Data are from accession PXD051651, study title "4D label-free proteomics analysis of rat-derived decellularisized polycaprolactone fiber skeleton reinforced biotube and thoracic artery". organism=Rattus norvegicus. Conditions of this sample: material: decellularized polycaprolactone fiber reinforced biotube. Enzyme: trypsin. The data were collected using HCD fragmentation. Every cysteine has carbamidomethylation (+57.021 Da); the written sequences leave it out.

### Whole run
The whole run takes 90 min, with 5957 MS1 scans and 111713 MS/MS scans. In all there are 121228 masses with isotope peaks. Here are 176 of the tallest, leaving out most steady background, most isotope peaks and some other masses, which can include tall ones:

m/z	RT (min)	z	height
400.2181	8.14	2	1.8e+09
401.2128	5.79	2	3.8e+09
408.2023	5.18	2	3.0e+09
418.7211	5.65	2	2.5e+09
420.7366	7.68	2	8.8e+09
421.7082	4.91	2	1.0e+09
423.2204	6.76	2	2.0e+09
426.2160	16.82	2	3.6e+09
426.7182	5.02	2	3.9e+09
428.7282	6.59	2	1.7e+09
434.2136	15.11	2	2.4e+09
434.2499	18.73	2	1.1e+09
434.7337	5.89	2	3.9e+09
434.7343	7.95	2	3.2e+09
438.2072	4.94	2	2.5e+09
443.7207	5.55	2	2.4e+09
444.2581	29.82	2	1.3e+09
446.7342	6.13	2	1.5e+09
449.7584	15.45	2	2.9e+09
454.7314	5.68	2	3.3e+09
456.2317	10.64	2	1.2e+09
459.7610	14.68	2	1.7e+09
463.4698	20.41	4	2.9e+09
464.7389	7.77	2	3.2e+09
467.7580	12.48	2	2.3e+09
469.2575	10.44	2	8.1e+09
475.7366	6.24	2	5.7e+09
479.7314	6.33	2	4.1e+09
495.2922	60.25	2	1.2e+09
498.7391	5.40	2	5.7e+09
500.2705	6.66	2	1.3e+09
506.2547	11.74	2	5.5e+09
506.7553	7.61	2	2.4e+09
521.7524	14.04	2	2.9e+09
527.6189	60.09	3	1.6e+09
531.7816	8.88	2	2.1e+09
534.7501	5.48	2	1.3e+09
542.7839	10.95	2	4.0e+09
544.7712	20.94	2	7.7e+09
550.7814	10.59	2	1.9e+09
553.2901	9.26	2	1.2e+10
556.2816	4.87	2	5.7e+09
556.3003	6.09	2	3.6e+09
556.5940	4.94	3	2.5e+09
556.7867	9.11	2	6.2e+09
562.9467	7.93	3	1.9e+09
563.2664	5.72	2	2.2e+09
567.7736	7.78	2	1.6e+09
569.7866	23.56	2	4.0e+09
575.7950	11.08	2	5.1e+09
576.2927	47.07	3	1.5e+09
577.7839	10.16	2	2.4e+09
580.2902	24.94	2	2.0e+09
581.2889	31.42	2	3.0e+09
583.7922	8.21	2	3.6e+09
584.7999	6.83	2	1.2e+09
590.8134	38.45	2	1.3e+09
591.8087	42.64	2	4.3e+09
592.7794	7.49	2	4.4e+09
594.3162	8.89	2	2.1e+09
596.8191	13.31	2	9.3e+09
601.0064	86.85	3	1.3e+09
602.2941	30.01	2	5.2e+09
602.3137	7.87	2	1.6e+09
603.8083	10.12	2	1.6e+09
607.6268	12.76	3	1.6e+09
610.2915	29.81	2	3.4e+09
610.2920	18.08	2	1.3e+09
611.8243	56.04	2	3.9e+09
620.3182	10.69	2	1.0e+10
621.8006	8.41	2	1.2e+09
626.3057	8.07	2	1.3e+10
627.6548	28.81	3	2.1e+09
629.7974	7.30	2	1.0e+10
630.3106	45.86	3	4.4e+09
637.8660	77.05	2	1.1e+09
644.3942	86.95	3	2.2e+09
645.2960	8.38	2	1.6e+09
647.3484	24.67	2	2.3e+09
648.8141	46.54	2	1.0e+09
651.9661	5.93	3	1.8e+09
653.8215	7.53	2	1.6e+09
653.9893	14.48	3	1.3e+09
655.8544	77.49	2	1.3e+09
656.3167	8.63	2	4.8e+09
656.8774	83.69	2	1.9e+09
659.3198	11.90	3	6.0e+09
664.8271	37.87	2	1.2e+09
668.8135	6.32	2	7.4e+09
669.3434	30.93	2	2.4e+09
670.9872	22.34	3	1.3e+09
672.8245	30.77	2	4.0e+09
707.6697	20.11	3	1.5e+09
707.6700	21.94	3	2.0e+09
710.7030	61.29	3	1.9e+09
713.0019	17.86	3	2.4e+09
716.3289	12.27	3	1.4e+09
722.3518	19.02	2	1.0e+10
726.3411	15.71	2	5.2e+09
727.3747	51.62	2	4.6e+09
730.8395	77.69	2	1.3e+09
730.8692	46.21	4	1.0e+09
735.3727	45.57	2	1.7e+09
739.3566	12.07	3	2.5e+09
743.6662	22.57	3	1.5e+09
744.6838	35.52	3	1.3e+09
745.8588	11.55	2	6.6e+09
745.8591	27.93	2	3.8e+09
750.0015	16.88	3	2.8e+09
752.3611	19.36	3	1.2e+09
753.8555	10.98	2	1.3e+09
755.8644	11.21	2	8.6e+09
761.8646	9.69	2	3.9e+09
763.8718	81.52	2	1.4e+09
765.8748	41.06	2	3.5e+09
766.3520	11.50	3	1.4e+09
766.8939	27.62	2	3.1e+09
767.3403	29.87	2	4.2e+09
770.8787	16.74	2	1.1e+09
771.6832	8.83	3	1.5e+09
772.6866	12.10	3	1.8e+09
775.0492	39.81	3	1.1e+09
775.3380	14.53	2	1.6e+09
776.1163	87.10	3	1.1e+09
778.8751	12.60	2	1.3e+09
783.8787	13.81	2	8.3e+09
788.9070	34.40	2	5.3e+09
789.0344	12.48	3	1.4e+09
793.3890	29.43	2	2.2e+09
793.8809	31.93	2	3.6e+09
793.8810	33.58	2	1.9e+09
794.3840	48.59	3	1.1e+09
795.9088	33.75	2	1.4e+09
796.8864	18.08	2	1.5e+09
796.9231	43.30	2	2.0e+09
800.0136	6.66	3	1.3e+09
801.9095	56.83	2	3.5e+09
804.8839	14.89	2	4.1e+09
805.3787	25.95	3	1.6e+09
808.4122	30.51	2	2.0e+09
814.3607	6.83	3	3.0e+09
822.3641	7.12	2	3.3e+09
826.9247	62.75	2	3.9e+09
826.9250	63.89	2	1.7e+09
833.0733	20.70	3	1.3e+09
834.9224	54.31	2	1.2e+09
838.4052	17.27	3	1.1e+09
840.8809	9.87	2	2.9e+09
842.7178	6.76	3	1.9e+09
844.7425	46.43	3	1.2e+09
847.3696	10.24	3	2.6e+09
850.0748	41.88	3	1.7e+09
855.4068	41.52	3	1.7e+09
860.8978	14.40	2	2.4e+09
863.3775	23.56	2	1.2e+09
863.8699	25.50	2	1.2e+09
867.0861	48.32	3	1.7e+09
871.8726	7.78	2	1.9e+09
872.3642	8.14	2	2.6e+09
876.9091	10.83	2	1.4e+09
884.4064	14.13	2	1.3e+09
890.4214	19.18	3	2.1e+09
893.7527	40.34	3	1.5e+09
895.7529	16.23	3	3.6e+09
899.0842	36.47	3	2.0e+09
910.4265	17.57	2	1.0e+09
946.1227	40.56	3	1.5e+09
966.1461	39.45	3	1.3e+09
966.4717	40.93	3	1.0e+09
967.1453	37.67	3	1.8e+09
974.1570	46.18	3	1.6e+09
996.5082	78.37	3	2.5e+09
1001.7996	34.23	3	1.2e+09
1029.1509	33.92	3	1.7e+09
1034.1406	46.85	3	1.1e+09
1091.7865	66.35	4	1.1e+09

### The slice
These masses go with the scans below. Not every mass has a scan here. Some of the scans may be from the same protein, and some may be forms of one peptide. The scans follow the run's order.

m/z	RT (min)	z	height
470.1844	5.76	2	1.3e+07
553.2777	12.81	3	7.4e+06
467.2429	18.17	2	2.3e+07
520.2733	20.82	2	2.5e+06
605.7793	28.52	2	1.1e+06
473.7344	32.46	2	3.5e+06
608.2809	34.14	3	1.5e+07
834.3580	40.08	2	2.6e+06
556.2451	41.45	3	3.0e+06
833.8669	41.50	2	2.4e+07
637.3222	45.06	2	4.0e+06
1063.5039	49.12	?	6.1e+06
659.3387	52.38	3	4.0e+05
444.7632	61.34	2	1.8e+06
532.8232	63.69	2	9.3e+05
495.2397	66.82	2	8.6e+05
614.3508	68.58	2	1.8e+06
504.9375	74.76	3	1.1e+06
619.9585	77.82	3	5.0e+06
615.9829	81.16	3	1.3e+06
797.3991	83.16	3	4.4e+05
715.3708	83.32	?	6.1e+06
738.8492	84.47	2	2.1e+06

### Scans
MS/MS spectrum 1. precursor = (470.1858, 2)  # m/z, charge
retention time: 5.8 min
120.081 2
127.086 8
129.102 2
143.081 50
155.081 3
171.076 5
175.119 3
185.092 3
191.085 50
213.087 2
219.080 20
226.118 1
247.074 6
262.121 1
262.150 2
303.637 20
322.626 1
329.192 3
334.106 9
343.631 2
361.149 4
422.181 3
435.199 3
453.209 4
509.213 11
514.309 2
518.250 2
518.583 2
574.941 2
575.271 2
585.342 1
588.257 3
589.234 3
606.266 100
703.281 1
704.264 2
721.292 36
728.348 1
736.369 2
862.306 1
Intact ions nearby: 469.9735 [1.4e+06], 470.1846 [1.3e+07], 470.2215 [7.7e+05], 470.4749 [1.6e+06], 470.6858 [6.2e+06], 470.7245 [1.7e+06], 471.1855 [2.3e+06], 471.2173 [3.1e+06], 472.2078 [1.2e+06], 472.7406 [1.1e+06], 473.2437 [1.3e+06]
Best candidate: SMDPSCSR
Estimated probability: 0.99
What each peak is: {"y_1": 175.119, "PS internal": 185.092, "a_2": 191.085, "DP internal": 213.087, "b_2": 219.080, "MD internal": 247.074, "y_2": 262.150, "y_5^2": 303.637, "b_3": 334.106, "y_6^2": 361.149, "y_3": 422.181, "y_4": 509.213, "y_5-18": 588.257, "y_5-17": 589.234, "y_5": 606.266, "y_6-18": 703.281, "y_6-17": 704.264, "y_6": 721.292}

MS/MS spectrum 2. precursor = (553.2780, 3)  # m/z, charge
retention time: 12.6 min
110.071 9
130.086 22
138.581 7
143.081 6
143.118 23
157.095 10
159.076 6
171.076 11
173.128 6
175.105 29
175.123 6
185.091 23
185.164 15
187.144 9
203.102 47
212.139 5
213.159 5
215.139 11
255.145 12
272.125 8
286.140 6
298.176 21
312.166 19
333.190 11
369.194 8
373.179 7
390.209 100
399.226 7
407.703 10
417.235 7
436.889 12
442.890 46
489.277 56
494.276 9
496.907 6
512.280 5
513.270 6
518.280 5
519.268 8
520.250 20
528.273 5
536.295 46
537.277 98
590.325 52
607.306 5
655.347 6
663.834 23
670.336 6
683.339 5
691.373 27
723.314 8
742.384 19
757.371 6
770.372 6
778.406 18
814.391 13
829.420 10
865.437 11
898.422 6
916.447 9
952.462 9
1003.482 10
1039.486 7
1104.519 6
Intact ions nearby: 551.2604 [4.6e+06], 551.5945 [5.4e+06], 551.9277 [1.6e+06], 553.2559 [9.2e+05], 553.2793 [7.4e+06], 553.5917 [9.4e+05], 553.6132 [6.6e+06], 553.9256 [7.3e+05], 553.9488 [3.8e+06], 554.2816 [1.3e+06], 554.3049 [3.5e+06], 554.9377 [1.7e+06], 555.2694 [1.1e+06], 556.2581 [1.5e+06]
Best candidate: TTITTTSSSSTTVGSAR
Estimated probability: 0.99
What each peak is: {"VG internal": 157.095, "SA internal": 159.076, "a_2": 175.105, "b_2-18": 185.091, "TI-28 internal": 187.144, "b_2": 203.102, "TI internal": 215.139, "b_3-18": 298.176, "y_3": 333.190, "y_4-17": 373.179, "y_4": 390.209, "b_4-18": 399.226, "b_4": 417.235, "y_5": 489.277, "b_5": 518.280, "y_11^2": 520.250, "y_6": 590.325, "y_7": 691.373, "y_16-17^2": 770.372, "y_8": 778.406, "prec^2": 829.420, "y_9": 865.437, "y_10": 952.462}

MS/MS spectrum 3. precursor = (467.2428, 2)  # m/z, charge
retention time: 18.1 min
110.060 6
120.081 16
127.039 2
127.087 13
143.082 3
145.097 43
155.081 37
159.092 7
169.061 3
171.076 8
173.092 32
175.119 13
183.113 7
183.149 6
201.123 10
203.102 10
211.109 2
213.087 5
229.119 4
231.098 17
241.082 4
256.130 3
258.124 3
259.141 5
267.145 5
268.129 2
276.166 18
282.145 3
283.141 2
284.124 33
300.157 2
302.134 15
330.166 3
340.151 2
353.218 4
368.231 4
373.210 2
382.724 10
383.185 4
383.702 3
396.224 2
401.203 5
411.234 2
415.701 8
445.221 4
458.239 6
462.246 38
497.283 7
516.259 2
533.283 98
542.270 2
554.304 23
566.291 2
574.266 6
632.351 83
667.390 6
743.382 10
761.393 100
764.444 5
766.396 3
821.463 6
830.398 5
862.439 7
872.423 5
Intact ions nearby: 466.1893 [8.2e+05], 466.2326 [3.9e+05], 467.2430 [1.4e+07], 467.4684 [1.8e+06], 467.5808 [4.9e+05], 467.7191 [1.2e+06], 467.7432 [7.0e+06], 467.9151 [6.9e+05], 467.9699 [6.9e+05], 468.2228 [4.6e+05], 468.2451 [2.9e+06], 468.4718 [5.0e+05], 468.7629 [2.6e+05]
Best candidate: ATEVAWTR
Estimated probability: 0.99
What each peak is: {"a_2": 145.097, "b_2-18": 155.081, "imm(W)": 159.092, "b_2": 173.092, "y_1": 175.119, "EV-28 internal": 201.123, "TE-28 internal": 203.102, "EV-18 internal": 211.109, "TE-18 internal": 213.087, "EV internal": 229.119, "TE internal": 231.098, "AW internal": 258.124, "y_2-17": 259.141, "y_4^2": 267.145, "y_2": 276.166, "EVA-18 internal": 282.145, "b_3-18": 284.124, "EVA internal": 300.157, "b_3": 302.134, "TEV internal": 330.166, "a_4": 373.210, "b_4": 401.203, "y_3-17": 445.221, "prec-18^2": 458.239, "y_3": 462.246, "y_4-17": 516.259, "y_4": 533.283, "y_5": 632.351, "y_6-18": 743.382, "y_6": 761.393, "y_7": 862.439}

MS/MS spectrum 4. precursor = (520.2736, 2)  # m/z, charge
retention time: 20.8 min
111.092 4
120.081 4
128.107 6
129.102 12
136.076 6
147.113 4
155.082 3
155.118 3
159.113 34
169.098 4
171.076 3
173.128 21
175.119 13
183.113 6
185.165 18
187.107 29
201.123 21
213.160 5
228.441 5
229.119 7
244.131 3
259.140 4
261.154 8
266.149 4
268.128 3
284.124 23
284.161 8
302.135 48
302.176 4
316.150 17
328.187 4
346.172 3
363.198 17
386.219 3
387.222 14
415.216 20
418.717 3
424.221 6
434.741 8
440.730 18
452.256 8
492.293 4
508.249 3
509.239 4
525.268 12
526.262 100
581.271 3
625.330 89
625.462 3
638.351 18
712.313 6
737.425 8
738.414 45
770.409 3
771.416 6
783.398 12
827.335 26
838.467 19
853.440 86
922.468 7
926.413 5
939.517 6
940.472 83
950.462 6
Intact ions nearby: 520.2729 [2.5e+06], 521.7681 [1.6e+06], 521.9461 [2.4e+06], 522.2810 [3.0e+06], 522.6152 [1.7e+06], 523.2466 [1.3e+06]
Best candidate: VSDLVYSTR
Estimated probability: 0.99
What each peak is: {"imm(Y)": 136.076, "a_2": 159.113, "b_2-18": 169.098, "y_1": 175.119, "LV-28 internal": 185.165, "b_2": 187.107, "DL-28 internal": 201.123, "LV internal": 213.160, "DL internal": 229.119, "y_2-17": 259.140, "b_3-18": 284.124, "b_3": 302.135, "SDL internal": 316.150, "DLV internal": 328.187, "y_3-17": 346.172, "y_3": 363.198, "a_4": 387.222, "b_4": 415.216, "y_4-18": 508.249, "y_4-17": 509.239, "y_4": 526.262, "y_5": 625.330, "y_6": 738.414, "y_7": 853.440, "y_8-18": 922.468, "y_8": 940.472}

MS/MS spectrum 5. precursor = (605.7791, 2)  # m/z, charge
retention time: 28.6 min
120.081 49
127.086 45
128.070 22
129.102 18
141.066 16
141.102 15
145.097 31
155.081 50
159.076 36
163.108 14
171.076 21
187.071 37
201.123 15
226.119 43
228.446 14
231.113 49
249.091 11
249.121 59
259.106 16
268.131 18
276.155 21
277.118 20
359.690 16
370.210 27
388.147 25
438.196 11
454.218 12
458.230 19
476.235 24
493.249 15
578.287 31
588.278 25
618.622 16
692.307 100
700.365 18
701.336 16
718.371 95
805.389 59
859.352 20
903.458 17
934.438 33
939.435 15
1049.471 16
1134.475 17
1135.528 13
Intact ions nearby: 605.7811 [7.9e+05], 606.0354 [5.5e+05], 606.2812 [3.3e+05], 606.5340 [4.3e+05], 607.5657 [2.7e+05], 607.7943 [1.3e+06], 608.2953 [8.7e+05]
Best candidate: EFEISEAEEK
Estimated probability: 0.99
What each peak is: {"imm(F)": 120.081, "y_1-18": 129.102, "a_2": 249.121, "b_2-18": 259.106, "y_2": 276.155, "b_2": 277.118, "b_3-18": 388.147, "y_4-18": 458.230, "y_4": 476.235, "y_6": 692.307, "y_7": 805.389, "y_8": 934.438}

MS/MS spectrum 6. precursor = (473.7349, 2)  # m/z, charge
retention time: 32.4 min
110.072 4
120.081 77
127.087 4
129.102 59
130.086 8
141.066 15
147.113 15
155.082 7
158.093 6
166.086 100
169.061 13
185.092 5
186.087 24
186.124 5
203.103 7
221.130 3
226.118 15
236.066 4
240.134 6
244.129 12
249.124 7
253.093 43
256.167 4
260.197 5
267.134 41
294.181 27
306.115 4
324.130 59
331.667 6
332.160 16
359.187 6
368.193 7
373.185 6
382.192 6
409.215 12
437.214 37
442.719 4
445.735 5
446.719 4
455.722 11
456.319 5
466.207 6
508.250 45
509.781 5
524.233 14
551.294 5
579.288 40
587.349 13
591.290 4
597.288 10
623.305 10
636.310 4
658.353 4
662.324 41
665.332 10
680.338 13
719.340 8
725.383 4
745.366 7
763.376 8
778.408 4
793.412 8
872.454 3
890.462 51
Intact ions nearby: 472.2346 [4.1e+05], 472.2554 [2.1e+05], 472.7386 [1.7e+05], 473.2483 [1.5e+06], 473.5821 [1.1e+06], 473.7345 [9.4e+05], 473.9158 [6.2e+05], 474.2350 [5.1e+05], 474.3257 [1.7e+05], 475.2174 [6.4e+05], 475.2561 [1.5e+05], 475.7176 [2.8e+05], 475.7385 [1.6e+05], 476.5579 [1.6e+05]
Best candidate: DHAIAATTF
Estimated probability: 0.99
What each peak is: {"imm(H)": 110.072, "imm(F)": 120.081, "y_1": 166.086, "TT-18 internal": 185.092, "TT internal": 203.103, "AAT-18 internal": 226.118, "AAT internal": 244.129, "y_2-18": 249.124, "b_2": 253.093, "AIA internal": 256.167, "y_2": 267.134, "b_3-18": 306.115, "b_3": 324.130, "b_7-18^2": 331.667, "b_8-18^2": 382.192, "b_4": 437.214, "b_5": 508.250, "a_6": 551.294, "b_6": 579.288, "b_7-18": 662.324, "b_7": 680.338, "b_8-18": 763.376}

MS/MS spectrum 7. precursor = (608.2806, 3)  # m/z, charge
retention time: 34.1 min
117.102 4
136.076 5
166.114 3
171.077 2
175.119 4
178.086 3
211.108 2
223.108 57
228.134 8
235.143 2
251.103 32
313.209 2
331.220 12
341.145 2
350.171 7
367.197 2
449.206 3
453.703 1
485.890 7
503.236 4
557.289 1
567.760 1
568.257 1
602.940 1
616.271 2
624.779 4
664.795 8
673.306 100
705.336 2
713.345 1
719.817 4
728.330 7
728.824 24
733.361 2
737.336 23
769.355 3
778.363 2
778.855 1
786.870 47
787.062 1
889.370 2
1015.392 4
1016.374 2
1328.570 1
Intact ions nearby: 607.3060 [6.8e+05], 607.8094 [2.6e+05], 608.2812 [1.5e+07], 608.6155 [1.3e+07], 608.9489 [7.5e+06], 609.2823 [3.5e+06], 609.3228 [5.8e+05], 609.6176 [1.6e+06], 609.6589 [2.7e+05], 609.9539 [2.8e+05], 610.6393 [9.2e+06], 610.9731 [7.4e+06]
Best candidate: SYVQPNEVCNWDRR
Estimated probability: 0.99
What each peak is: {"imm(Y)": 136.076, "y_2^2": 166.114, "y_1": 175.119, "a_2": 223.108, "VQ internal": 228.134, "b_2": 251.103, "y_2-18": 313.209, "y_2": 331.220, "PNE internal": 341.145, "b_3": 350.171, "y_6^2": 453.703, "y_7^2": 503.236, "y_8^2": 567.760, "y_8^2 13C": 568.257, "y_9-17^2": 616.271, "y_9^2": 624.779, "y_10-17^2": 664.795, "y_10^2": 673.306, "y_11-18^2": 728.330, "y_11-17^2": 728.824, "y_11^2": 737.336, "y_12-17^2": 778.363, "y_12^2": 786.870, "y_6-17": 889.370, "y_10-17": 1328.570}

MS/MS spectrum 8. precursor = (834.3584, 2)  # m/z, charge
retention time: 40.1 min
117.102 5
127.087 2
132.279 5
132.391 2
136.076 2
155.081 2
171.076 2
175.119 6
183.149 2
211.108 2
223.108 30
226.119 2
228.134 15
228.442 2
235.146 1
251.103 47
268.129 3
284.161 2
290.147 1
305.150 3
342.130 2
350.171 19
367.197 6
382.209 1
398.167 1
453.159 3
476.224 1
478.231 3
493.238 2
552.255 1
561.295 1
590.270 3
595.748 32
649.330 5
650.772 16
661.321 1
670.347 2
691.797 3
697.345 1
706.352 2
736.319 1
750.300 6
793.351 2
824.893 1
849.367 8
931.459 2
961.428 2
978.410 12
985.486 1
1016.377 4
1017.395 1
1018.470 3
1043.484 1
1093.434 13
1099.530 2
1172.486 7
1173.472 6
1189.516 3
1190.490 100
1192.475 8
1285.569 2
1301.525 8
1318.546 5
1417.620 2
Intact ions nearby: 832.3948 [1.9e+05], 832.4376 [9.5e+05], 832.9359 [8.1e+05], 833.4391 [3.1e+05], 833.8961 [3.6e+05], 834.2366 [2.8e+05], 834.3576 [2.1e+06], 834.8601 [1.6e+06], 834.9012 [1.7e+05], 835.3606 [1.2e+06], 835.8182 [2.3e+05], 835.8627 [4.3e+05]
Against scan 7, the neutral mass is about 155.12 Da lighter. Shared peaks include scan 7's b_2, b_3 and y_1. Moved by the same mass, divided by the ion's charge: scan 7's y_10^2 to 595.748 (y_9^2 here).
Best candidate: SYVQPN[+0.9840]EVCNWDR
Estimated probability: 0.99
What each peak is: {"imm(Y)": 136.076, "y_1": 175.119, "a_2": 223.108, "QP internal": 226.119, "VQ internal": 228.134, "b_2": 251.103, "y_2": 290.147, "PN[+0.9840]E internal": 342.130, "b_3": 350.171, "y_3": 476.224, "b_4": 478.231, "y_4": 590.270, "y_9^2": 595.748, "y_10-18^2": 650.772, "y_5": 750.300, "y_6": 849.367, "y_7": 978.410, "y_8": 1093.434, "y_9-18": 1172.486, "y_9-17": 1173.472, "y_9": 1190.490, "y_10-17": 1301.525, "y_10": 1318.546, "y_11": 1417.620}

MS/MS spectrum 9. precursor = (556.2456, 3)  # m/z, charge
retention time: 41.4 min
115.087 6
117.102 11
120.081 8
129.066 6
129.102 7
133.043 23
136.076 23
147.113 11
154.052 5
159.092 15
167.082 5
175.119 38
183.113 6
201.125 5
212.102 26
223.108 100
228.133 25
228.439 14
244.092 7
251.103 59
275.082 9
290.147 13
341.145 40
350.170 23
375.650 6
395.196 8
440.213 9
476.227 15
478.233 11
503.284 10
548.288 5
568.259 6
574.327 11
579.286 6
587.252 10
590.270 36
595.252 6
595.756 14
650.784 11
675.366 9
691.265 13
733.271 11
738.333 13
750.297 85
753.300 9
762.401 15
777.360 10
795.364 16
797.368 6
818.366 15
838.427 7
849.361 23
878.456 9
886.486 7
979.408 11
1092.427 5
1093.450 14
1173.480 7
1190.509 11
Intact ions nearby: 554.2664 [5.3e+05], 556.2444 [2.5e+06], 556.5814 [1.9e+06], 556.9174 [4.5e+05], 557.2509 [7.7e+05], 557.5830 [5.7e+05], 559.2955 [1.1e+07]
Compared with scan 8, the neutral mass is about 0.99 Da lighter. Recurring here: that scan's b_3, b_4, y_1, y_2, y_3, y_4, y_5 and y_6. Shifted by that mass, divided by the ion's charge: scan 8's y_9^2 to 595.252.
Best candidate: SYVQPNEVCNWDR
Estimated probability: 0.99
What each peak is: {"imm(C(cam))": 133.043, "imm(Y)": 136.076, "imm(W)": 159.092, "y_1": 175.119, "PN internal": 212.102, "a_2": 223.108, "VQ internal": 228.133, "NE internal": 244.092, "b_2": 251.103, "CN internal": 275.082, "y_2": 290.147, "PNE internal": 341.145, "b_3": 350.170, "y_5^2": 375.650, "PNEV internal": 440.213, "y_3": 476.227, "b_4": 478.233, "y_4": 590.270, "y_9^2": 595.252, "y_10-17^2": 650.784, "y_5-17": 733.271, "y_5": 750.297, "b_7": 818.366, "y_6": 849.361, "b_10-18": 1173.480}

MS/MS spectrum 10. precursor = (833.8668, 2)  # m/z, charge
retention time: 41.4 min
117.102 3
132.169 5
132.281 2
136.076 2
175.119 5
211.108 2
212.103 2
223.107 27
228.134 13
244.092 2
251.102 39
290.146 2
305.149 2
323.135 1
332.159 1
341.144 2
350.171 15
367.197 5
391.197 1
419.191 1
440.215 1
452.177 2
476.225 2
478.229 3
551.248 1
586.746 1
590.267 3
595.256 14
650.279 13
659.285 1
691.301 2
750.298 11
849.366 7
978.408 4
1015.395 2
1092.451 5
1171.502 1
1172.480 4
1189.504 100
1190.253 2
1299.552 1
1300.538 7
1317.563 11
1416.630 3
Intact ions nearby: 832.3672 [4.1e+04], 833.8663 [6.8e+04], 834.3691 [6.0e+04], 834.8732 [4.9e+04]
The same neutral mass as scan 9, in a different charge state and at about the same time. Shared peaks include scan 9's b_4, y_1, y_2, y_3, y_4, y_5, y_6 and y_9^2.
Best candidate: SYVQPNEVCNWDR
Estimated probability: 0.99
What each peak is: {"imm(Y)": 136.076, "y_1": 175.119, "PN internal": 212.103, "a_2": 223.107, "VQ internal": 228.134, "NE internal": 244.092, "b_2": 251.102, "y_2": 290.146, "PNE-18 internal": 323.135, "b_3-18": 332.159, "PNE internal": 341.144, "b_3": 350.171, "YVQ internal": 391.197, "PNEV internal": 440.215, "y_3": 476.225, "b_4": 478.229, "y_9-17^2": 586.746, "y_4": 590.267, "y_9^2": 595.256, "y_10-18^2": 650.279, "y_10^2": 659.285, "y_5": 750.298, "y_6": 849.366, "y_7": 978.408, "y_8": 1092.451, "y_9-18": 1171.502, "y_9-17": 1172.480, "y_9": 1189.504, "y_10-18": 1299.552, "y_10-17": 1300.538, "y_10": 1317.563, "y_11": 1416.630}

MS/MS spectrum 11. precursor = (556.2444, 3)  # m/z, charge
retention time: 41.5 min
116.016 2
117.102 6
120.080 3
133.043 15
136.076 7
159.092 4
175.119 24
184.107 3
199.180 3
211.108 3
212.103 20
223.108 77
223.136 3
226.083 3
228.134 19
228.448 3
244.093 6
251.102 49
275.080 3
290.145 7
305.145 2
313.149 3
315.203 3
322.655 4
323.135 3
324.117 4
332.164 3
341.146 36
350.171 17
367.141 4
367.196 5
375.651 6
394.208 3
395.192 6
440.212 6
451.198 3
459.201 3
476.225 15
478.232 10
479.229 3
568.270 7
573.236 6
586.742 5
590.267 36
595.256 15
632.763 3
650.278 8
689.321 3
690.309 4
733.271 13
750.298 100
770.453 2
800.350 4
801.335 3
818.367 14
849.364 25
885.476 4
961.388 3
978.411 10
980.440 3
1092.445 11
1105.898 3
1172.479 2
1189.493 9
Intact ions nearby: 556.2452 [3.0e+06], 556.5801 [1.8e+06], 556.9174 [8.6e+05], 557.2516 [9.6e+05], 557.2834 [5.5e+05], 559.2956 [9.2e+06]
Same precursor as scan 9 and at about the same time. Shared peaks include that scan's y_1, y_2, y_3, y_4, y_5, y_5^2, y_6 and y_9^2.
Best candidate: SYVQPNEVCNWDR
Estimated probability: 0.90
What each peak is: {"imm(C(cam))": 133.043, "imm(Y)": 136.076, "imm(W)": 159.092, "y_1": 175.119, "PN-28 internal": 184.107, "PN internal": 212.103, "a_2": 223.108, "NE-18 internal": 226.083, "VQ internal": 228.134, "NE internal": 244.093, "b_2": 251.102, "CN internal": 275.080, "y_2": 290.145, "PNE-18 internal": 323.135, "b_3-18": 332.164, "PNE internal": 341.146, "b_3": 350.171, "y_5-17^2": 367.141, "y_5^2": 375.651, "PNEV internal": 440.212, "y_3-17": 459.201, "y_3": 476.225, "b_4": 478.232, "y_4-17": 573.236, "y_9-17^2": 586.742, "y_4": 590.267, "y_9^2": 595.256, "y_10-18^2": 650.278, "b_6": 689.321, "y_5-17": 733.271, "y_5": 750.298, "b_7-18": 800.350, "b_7-17": 801.335, "b_7": 818.367, "y_6": 849.364, "y_7-17": 961.388, "y_7": 978.411, "y_8": 1092.445, "y_9-17": 1172.479, "y_9": 1189.493}

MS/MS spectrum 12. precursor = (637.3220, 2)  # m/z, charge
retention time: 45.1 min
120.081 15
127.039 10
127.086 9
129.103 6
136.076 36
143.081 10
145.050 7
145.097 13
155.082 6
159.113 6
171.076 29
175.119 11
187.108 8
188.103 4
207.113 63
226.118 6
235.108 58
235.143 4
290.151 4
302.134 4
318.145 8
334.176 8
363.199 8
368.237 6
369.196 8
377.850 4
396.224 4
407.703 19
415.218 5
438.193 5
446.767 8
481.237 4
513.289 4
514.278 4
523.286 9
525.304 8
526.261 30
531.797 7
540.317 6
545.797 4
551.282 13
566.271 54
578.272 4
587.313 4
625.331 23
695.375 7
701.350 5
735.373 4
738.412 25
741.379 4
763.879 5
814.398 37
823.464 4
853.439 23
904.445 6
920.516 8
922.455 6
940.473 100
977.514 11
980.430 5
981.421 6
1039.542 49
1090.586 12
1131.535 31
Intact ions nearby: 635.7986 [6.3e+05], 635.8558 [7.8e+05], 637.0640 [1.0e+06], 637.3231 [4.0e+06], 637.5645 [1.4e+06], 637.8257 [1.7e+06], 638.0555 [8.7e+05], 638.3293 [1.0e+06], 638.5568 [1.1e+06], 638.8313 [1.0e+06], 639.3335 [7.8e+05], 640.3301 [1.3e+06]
Relative to scan 4, this peptide measures about 234.10 Da heavier. Shared peaks include that scan's y_1, y_3, y_4, y_5, y_6, y_7 and y_8.
Best candidate: AYVSDLVYSTR
Estimated probability: 0.99
What each peak is: {"imm(Y)": 136.076, "VS-28 internal": 159.113, "y_1": 175.119, "VS internal": 187.108, "a_2": 207.113, "b_2": 235.108, "VSD internal": 302.134, "b_3": 334.176, "y_3": 363.199, "VSDL internal": 415.218, "y_4": 526.261, "y_5": 625.331, "y_6": 738.412, "y_7": 853.439, "y_8-18": 922.455, "y_8": 940.473, "y_9": 1039.542}

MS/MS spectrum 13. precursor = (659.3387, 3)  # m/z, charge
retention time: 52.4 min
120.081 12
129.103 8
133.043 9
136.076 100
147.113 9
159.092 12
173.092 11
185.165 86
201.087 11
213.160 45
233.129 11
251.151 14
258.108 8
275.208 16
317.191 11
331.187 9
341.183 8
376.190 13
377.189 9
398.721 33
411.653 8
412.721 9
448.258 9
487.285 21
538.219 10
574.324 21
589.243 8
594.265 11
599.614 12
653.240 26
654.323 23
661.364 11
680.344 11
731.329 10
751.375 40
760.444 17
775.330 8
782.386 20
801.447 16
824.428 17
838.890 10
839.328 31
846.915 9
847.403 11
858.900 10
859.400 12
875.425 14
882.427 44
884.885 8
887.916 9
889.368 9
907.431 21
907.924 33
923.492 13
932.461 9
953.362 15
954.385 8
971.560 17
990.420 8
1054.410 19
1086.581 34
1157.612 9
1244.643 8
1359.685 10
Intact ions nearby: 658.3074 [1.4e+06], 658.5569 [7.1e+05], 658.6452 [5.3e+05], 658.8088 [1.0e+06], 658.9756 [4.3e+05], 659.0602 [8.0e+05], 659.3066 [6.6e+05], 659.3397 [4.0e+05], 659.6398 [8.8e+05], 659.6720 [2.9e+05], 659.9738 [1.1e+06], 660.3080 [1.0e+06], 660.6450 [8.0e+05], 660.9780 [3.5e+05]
Best candidate: LVAEGFDSAN[+0.9840]GINISPDKK
Estimated probability: 0.99
What each peak is: {"imm(F)": 120.081, "y_1-18": 129.103, "y_1": 147.113, "a_2": 185.165, "b_2": 213.160, "AEG internal": 258.108, "y_2": 275.208, "PDK internal": 341.183, "y_4": 487.285, "y_5": 574.324, "y_13^2": 680.344, "y_15^2": 782.386, "y_7": 801.447, "y_16^2": 846.915, "y_17^2": 882.427, "y_9": 971.560, "y_10": 1086.581, "y_11": 1157.612, "y_12": 1244.643, "y_13": 1359.685}

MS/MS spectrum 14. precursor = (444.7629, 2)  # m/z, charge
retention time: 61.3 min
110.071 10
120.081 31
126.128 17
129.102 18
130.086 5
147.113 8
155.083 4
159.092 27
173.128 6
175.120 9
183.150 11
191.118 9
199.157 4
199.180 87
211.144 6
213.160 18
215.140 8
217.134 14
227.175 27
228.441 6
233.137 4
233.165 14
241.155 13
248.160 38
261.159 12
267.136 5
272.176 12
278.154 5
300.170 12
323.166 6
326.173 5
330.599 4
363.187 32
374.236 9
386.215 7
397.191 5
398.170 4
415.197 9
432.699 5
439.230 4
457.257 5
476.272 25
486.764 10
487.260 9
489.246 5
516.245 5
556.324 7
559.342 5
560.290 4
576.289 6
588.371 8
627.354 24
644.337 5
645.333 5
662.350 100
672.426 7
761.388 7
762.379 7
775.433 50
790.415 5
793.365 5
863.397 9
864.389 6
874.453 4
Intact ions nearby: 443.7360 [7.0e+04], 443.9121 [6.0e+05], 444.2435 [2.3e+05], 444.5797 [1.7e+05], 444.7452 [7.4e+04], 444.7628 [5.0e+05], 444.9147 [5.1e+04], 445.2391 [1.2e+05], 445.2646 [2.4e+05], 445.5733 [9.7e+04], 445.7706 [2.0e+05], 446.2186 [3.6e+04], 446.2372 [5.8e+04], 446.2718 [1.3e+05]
Best candidate: LLWIDTK
Estimated probability: 0.95
What each peak is: {"y_1-18": 129.102, "y_1-17": 130.086, "y_1": 147.113, "imm(W)": 159.092, "a_2": 199.180, "b_2": 227.175, "y_2": 248.160, "LW-28 internal": 272.176, "LW internal": 300.170, "y_5-17^2": 323.166, "y_3": 363.187, "WID internal": 415.197, "y_4": 476.272, "WIDT internal": 516.245, "y_5-18": 644.337, "y_5": 662.350, "y_6": 775.433}

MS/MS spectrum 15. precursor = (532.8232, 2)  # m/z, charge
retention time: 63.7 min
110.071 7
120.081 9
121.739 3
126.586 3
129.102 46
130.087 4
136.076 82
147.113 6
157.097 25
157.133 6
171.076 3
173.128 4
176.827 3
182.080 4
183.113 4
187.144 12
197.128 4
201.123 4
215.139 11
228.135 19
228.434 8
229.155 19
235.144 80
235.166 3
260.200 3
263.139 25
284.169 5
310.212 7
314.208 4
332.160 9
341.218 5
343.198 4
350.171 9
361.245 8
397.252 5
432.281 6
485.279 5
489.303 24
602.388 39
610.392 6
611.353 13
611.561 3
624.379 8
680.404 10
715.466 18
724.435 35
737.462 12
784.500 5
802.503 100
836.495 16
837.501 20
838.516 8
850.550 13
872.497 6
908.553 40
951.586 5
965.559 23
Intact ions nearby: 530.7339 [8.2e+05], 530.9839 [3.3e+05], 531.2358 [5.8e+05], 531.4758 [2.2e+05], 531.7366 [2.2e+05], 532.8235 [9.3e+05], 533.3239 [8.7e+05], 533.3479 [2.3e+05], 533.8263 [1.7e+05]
Best candidate: VYSILGATLK
Estimated probability: 0.99
What each peak is: {"y_1-18": 129.102, "y_1-17": 130.087, "imm(Y)": 136.076, "y_1": 147.113, "SI-28 internal": 173.128, "SI-18 internal": 183.113, "TL-28 internal": 187.144, "TL-18 internal": 197.128, "SI internal": 201.123, "TL internal": 215.139, "a_2": 235.144, "y_2": 260.200, "b_2": 263.139, "SIL internal": 314.208, "b_3-18": 332.160, "LGAT internal": 343.198, "b_3": 350.171, "y_3": 361.245, "y_4": 432.281, "y_5": 489.303, "y_6": 602.388, "y_7": 715.466, "y_8-18": 784.500, "y_8": 802.503, "y_9": 965.559}

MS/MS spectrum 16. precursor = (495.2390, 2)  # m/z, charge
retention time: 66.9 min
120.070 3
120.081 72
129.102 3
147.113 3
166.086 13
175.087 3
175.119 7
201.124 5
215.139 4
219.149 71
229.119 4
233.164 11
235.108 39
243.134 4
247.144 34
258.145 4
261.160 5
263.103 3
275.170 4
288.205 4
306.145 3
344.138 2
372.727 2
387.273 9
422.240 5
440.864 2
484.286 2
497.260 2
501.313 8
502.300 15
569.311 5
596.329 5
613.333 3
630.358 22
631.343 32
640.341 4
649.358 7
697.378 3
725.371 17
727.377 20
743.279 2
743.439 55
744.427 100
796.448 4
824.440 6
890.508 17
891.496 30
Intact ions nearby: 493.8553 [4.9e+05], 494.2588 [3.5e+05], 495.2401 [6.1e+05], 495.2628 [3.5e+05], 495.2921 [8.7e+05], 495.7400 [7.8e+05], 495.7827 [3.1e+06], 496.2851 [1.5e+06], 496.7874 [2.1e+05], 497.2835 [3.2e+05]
Best candidate: DFSAFFQK
Estimated probability: 0.99
What each peak is: {"imm(F)": 120.081, "y_1-18": 129.102, "y_1": 147.113, "a_2": 235.108, "y_2-17": 258.145, "b_2": 263.103, "y_2": 275.170, "FSA internal": 306.145, "y_3": 422.240, "y_4": 569.311, "y_5": 640.341, "y_6": 727.377}
Another precursor seems to contribute: VFLENVIR/2 at m/z 495.29, with y_1 175.119, b_2 247.144, y_2 288.205, y_3 387.273, y_4 501.313, y_5 630.358, y_6 743.439, y_7 890.508

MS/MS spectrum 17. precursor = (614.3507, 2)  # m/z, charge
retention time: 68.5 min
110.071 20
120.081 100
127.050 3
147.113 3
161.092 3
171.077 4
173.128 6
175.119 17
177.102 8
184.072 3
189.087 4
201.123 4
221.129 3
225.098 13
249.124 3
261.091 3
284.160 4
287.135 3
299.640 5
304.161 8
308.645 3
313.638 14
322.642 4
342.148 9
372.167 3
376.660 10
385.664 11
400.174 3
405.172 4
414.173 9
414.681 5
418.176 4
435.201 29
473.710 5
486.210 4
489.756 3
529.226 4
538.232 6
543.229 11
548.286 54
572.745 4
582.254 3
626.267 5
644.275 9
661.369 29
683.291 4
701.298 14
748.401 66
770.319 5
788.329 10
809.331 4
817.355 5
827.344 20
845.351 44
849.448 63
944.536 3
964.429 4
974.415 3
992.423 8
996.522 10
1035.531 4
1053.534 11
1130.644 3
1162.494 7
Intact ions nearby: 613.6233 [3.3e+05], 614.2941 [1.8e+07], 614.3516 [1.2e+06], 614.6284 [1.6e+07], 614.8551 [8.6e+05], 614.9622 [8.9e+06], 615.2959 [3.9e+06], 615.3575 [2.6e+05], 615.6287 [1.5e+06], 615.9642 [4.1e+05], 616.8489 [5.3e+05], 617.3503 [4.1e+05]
Best candidate: not identified

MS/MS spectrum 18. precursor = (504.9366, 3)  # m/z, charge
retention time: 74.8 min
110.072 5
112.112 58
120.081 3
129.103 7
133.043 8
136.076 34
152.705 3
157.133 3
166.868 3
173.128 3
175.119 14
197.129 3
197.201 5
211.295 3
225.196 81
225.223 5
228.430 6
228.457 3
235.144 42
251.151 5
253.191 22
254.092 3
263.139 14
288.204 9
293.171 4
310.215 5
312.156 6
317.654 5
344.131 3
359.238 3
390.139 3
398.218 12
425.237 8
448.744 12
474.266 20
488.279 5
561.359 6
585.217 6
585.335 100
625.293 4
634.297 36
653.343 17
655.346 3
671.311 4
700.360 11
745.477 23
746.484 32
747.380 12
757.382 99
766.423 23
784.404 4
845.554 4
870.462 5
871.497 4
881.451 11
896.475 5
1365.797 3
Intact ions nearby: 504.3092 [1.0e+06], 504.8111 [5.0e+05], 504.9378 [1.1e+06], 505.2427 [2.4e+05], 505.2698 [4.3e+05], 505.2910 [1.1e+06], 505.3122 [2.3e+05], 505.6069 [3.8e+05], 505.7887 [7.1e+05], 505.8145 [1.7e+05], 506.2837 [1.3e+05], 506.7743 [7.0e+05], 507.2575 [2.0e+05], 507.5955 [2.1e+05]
Best candidate: IHFPTGLLCGEIR
Estimated probability: 0.99
What each peak is: {"imm(H)": 110.072, "imm(F)": 120.081, "imm(C(cam))": 133.043, "y_1": 175.119, "b_2": 251.151, "y_2": 288.204, "y_5^2": 317.654, "b_3": 398.218, "y_4": 474.266, "y_5": 634.297, "b_6": 653.343, "y_12^2": 700.360, "y_6": 747.380, "b_7": 766.423}

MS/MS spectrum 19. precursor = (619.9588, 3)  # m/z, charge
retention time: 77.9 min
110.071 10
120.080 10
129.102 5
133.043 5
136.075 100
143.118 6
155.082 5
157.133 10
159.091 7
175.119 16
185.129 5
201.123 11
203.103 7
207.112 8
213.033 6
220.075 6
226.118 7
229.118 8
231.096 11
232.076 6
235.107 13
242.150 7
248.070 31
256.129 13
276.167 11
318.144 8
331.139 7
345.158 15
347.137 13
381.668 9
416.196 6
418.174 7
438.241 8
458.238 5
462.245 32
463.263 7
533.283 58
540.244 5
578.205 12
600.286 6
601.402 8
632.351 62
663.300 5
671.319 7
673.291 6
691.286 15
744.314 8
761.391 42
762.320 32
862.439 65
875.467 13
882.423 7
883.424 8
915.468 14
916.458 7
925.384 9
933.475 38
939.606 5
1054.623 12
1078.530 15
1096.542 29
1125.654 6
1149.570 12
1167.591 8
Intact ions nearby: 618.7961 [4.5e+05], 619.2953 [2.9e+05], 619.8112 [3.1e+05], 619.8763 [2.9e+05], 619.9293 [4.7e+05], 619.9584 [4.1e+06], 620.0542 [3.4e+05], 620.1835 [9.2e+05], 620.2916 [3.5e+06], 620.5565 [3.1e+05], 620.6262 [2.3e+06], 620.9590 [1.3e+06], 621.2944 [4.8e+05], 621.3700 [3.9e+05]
Relative to scan 3, this peptide measures about 924.38 Da heavier. The peaks in common include scan 3's y_1, y_2, y_3, y_4, y_5, y_6 and y_7.
Best candidate: SCVACLAYATEVAWTR
Estimated probability: 0.99
What each peak is: {"imm(C(cam))": 133.043, "imm(Y)": 136.075, "LA-28 internal": 157.133, "imm(W)": 159.091, "y_1": 175.119, "LA internal": 185.129, "EV-28 internal": 201.123, "TE-28 internal": 203.103, "AY-28 internal": 207.112, "a_2": 220.075, "EV internal": 229.118, "TE internal": 231.096, "AC internal": 232.076, "AY internal": 235.107, "b_2": 248.070, "y_2": 276.167, "ACL internal": 345.158, "b_3": 347.137, "ACLA internal": 416.196, "b_4": 418.174, "y_8-18^2": 458.238, "y_3": 462.245, "y_4": 533.283, "b_5": 578.205, "y_5": 632.351, "b_6": 691.286, "b_7-18": 744.314, "y_6": 761.391, "b_7": 762.320, "y_7": 862.439, "y_8-18": 915.468, "y_8-17": 916.458, "b_8": 925.384, "y_8": 933.475, "y_9-18": 1078.530, "y_9": 1096.542, "y_10-18": 1149.570}

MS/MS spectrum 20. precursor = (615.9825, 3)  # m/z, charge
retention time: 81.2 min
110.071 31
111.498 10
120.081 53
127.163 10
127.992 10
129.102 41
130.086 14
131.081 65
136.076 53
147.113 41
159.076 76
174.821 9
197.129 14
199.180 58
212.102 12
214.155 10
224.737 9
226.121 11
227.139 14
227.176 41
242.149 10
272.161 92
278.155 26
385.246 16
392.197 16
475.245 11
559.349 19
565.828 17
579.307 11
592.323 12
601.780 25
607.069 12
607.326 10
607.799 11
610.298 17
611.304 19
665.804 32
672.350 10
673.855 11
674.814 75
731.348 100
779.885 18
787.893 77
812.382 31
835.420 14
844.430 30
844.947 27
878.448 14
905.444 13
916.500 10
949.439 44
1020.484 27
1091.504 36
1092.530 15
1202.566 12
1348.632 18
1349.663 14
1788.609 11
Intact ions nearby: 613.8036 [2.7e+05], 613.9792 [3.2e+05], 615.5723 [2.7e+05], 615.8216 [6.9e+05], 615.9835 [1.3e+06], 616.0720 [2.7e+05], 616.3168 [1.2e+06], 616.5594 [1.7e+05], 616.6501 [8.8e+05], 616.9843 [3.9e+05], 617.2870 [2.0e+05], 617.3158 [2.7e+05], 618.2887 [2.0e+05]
Best candidate: SALLLEQAAHCFINMK
Estimated probability: 0.99
What each peak is: {"imm(H)": 110.071, "imm(F)": 120.081, "y_1-18": 129.102, "y_1-17": 130.086, "a_2": 131.081, "y_1": 147.113, "b_2": 159.076, "LL-28 internal": 199.180, "LL internal": 227.176, "b_3": 272.161, "y_2": 278.155, "b_4": 385.246, "y_3": 392.197, "y_10-17^2": 601.780, "y_10^2": 610.298, "y_11-18^2": 665.804, "y_11^2": 674.814, "y_12^2": 731.348, "y_13^2": 787.893, "y_6": 812.382, "y_14-18^2": 835.420, "y_14^2": 844.430, "y_7": 949.439, "y_8": 1020.484, "y_9": 1091.504, "y_10-17": 1202.566, "y_11": 1348.632}

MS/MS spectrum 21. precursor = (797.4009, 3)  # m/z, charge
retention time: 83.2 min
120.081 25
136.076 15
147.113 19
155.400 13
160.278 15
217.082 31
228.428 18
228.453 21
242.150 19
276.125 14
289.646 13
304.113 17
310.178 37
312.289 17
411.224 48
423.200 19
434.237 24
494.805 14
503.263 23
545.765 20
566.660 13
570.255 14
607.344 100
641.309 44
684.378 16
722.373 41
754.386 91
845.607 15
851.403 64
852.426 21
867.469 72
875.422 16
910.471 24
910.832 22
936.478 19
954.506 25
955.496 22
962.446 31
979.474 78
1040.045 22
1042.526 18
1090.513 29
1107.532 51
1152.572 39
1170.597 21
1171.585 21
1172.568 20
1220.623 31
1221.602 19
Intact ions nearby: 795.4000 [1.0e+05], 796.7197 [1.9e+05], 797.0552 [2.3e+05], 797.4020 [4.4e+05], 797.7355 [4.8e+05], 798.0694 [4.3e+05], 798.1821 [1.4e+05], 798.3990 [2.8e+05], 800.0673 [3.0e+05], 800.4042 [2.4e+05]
Best candidate: GDHLFALLSSEIQQEDPVTYK
Estimated probability: 0.99
What each peak is: {"imm(F)": 120.081, "imm(Y)": 136.076, "y_1": 147.113, "SE internal": 217.082, "IQ internal": 242.150, "SSE internal": 304.113, "y_2": 310.178, "y_3": 411.224, "b_4": 423.200, "b_8^2": 434.237, "y_9-17^2": 545.765, "y_5": 607.344, "b_6": 641.309, "y_6": 722.373, "b_7": 754.386, "y_7": 851.403, "b_8": 867.469, "b_9-18": 936.478, "b_9": 954.506, "y_8-17": 962.446, "y_8": 979.474, "y_9-17": 1090.513, "y_9": 1107.532, "b_11-18": 1152.572, "b_11": 1170.597, "y_10": 1220.623}

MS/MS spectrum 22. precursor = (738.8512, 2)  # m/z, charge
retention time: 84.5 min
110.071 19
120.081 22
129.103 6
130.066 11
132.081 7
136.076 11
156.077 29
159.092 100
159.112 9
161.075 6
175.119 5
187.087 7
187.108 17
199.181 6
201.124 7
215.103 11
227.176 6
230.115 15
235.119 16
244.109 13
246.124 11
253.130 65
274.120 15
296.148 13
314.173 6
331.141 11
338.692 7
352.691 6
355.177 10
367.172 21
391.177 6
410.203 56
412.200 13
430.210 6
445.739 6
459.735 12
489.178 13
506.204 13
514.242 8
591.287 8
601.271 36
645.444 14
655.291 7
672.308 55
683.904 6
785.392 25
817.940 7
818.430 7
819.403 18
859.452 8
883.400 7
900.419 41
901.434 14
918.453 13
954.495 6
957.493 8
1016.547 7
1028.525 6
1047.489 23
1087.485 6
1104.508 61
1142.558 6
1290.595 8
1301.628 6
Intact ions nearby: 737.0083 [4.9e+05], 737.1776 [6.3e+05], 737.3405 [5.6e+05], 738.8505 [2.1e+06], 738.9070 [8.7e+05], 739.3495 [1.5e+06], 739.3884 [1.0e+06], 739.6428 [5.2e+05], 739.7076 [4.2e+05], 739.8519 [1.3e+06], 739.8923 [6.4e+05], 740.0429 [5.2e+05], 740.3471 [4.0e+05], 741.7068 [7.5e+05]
Best candidate: VSWGFDLASFNPH
Estimated probability: 0.99
What each peak is: {"imm(H)": 110.071, "imm(F)": 120.081, "y_1": 156.077, "imm(W)": 159.092, "a_2": 159.112, "b_2": 187.108, "y_2-18": 235.119, "WG internal": 244.109, "SW-28 internal": 246.124, "y_2": 253.130, "SW internal": 274.120, "SWG internal": 331.141, "b_3-18": 355.177, "y_3": 367.172, "WGF internal": 391.177, "b_4-18": 412.200, "b_4": 430.210, "WGFD internal": 506.204, "y_4": 514.242, "y_5": 601.271, "y_6-17": 655.291, "y_6": 672.308, "y_7": 785.392, "y_8-17": 883.400, "y_8": 900.419, "y_9": 1047.489, "y_10-17": 1087.485, "y_10": 1104.508, "y_11": 1290.595}

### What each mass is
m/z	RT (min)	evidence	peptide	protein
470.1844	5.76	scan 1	SMDPSCSR	Myadm
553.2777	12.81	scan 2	TTITTTSSSSTTVGSAR	Myadm
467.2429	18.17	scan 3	ATEVAWTR	Myadm
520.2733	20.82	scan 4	VSDLVYSTR	Myadm
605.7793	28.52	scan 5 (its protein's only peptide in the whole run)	EFEISEAEEK	Sdc2 (rests on one peptide)
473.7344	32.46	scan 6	DHAIAATTF	Myadm
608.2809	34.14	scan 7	SYVQPNEVCNWDRR	Myadm
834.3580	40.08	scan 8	SYVQPN[+0.9840]EVCNWDR	Myadm
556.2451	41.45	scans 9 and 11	SYVQPNEVCNWDR	Myadm
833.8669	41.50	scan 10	SYVQPNEVCNWDR	Myadm
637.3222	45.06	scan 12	AYVSDLVYSTR	Myadm
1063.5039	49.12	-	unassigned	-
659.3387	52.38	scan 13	LVAEGFDSAN[+0.9840]GINISPDKK	Pon2
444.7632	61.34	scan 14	LLWIDTK	Letm1 (or a close relative)
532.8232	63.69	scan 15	VYSILGATLK	Wdr1
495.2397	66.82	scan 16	DFSAFFQK	Letm1
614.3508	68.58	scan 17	unassigned	-
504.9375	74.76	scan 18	IHFPTGLLCGEIR	Trappc8
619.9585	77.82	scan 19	SCVACLAYATEVAWTR	Myadm
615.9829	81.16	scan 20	SALLLEQAAHCFINMK	Trappc8
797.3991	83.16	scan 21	GDHLFALLSSEIQQEDPVTYK	Mov10
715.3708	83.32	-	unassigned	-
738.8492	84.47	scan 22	VSWGFDLASFNPH	Pon2

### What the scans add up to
- Scans 1, 2, 3, 4, 6, 7, 8, 9, 10, 11, 12 and 19: 9 peptides of Myeloid-associated differentiation marker (Myadm, Q6VBQ5). These scans cover residues 8-24, 129-153, 268-289 and 302-312 of its 318 residues.
- Scans 13 and 22: 2 peptides of Serum paraoxonase/arylesterase 2 (Pon2, Q6AXM8). These scans cover residues 102-114 and 214-232 of its 354 residues.
- Scans 14 and 16: 2 peptides of Mitochondrial proton/calcium exchanger protein (Letm1, Q5XIN6). These scans cover residues 169-175 and 284-291 of its 739 residues. 1 of the peptides could also come from a close relative.
- Scans 18 and 20: 2 peptides of Trafficking protein particle complex subunit 8 (Trappc8, F1M9W9). These scans cover residues 545-560 and 924-936 of its 1440 residues.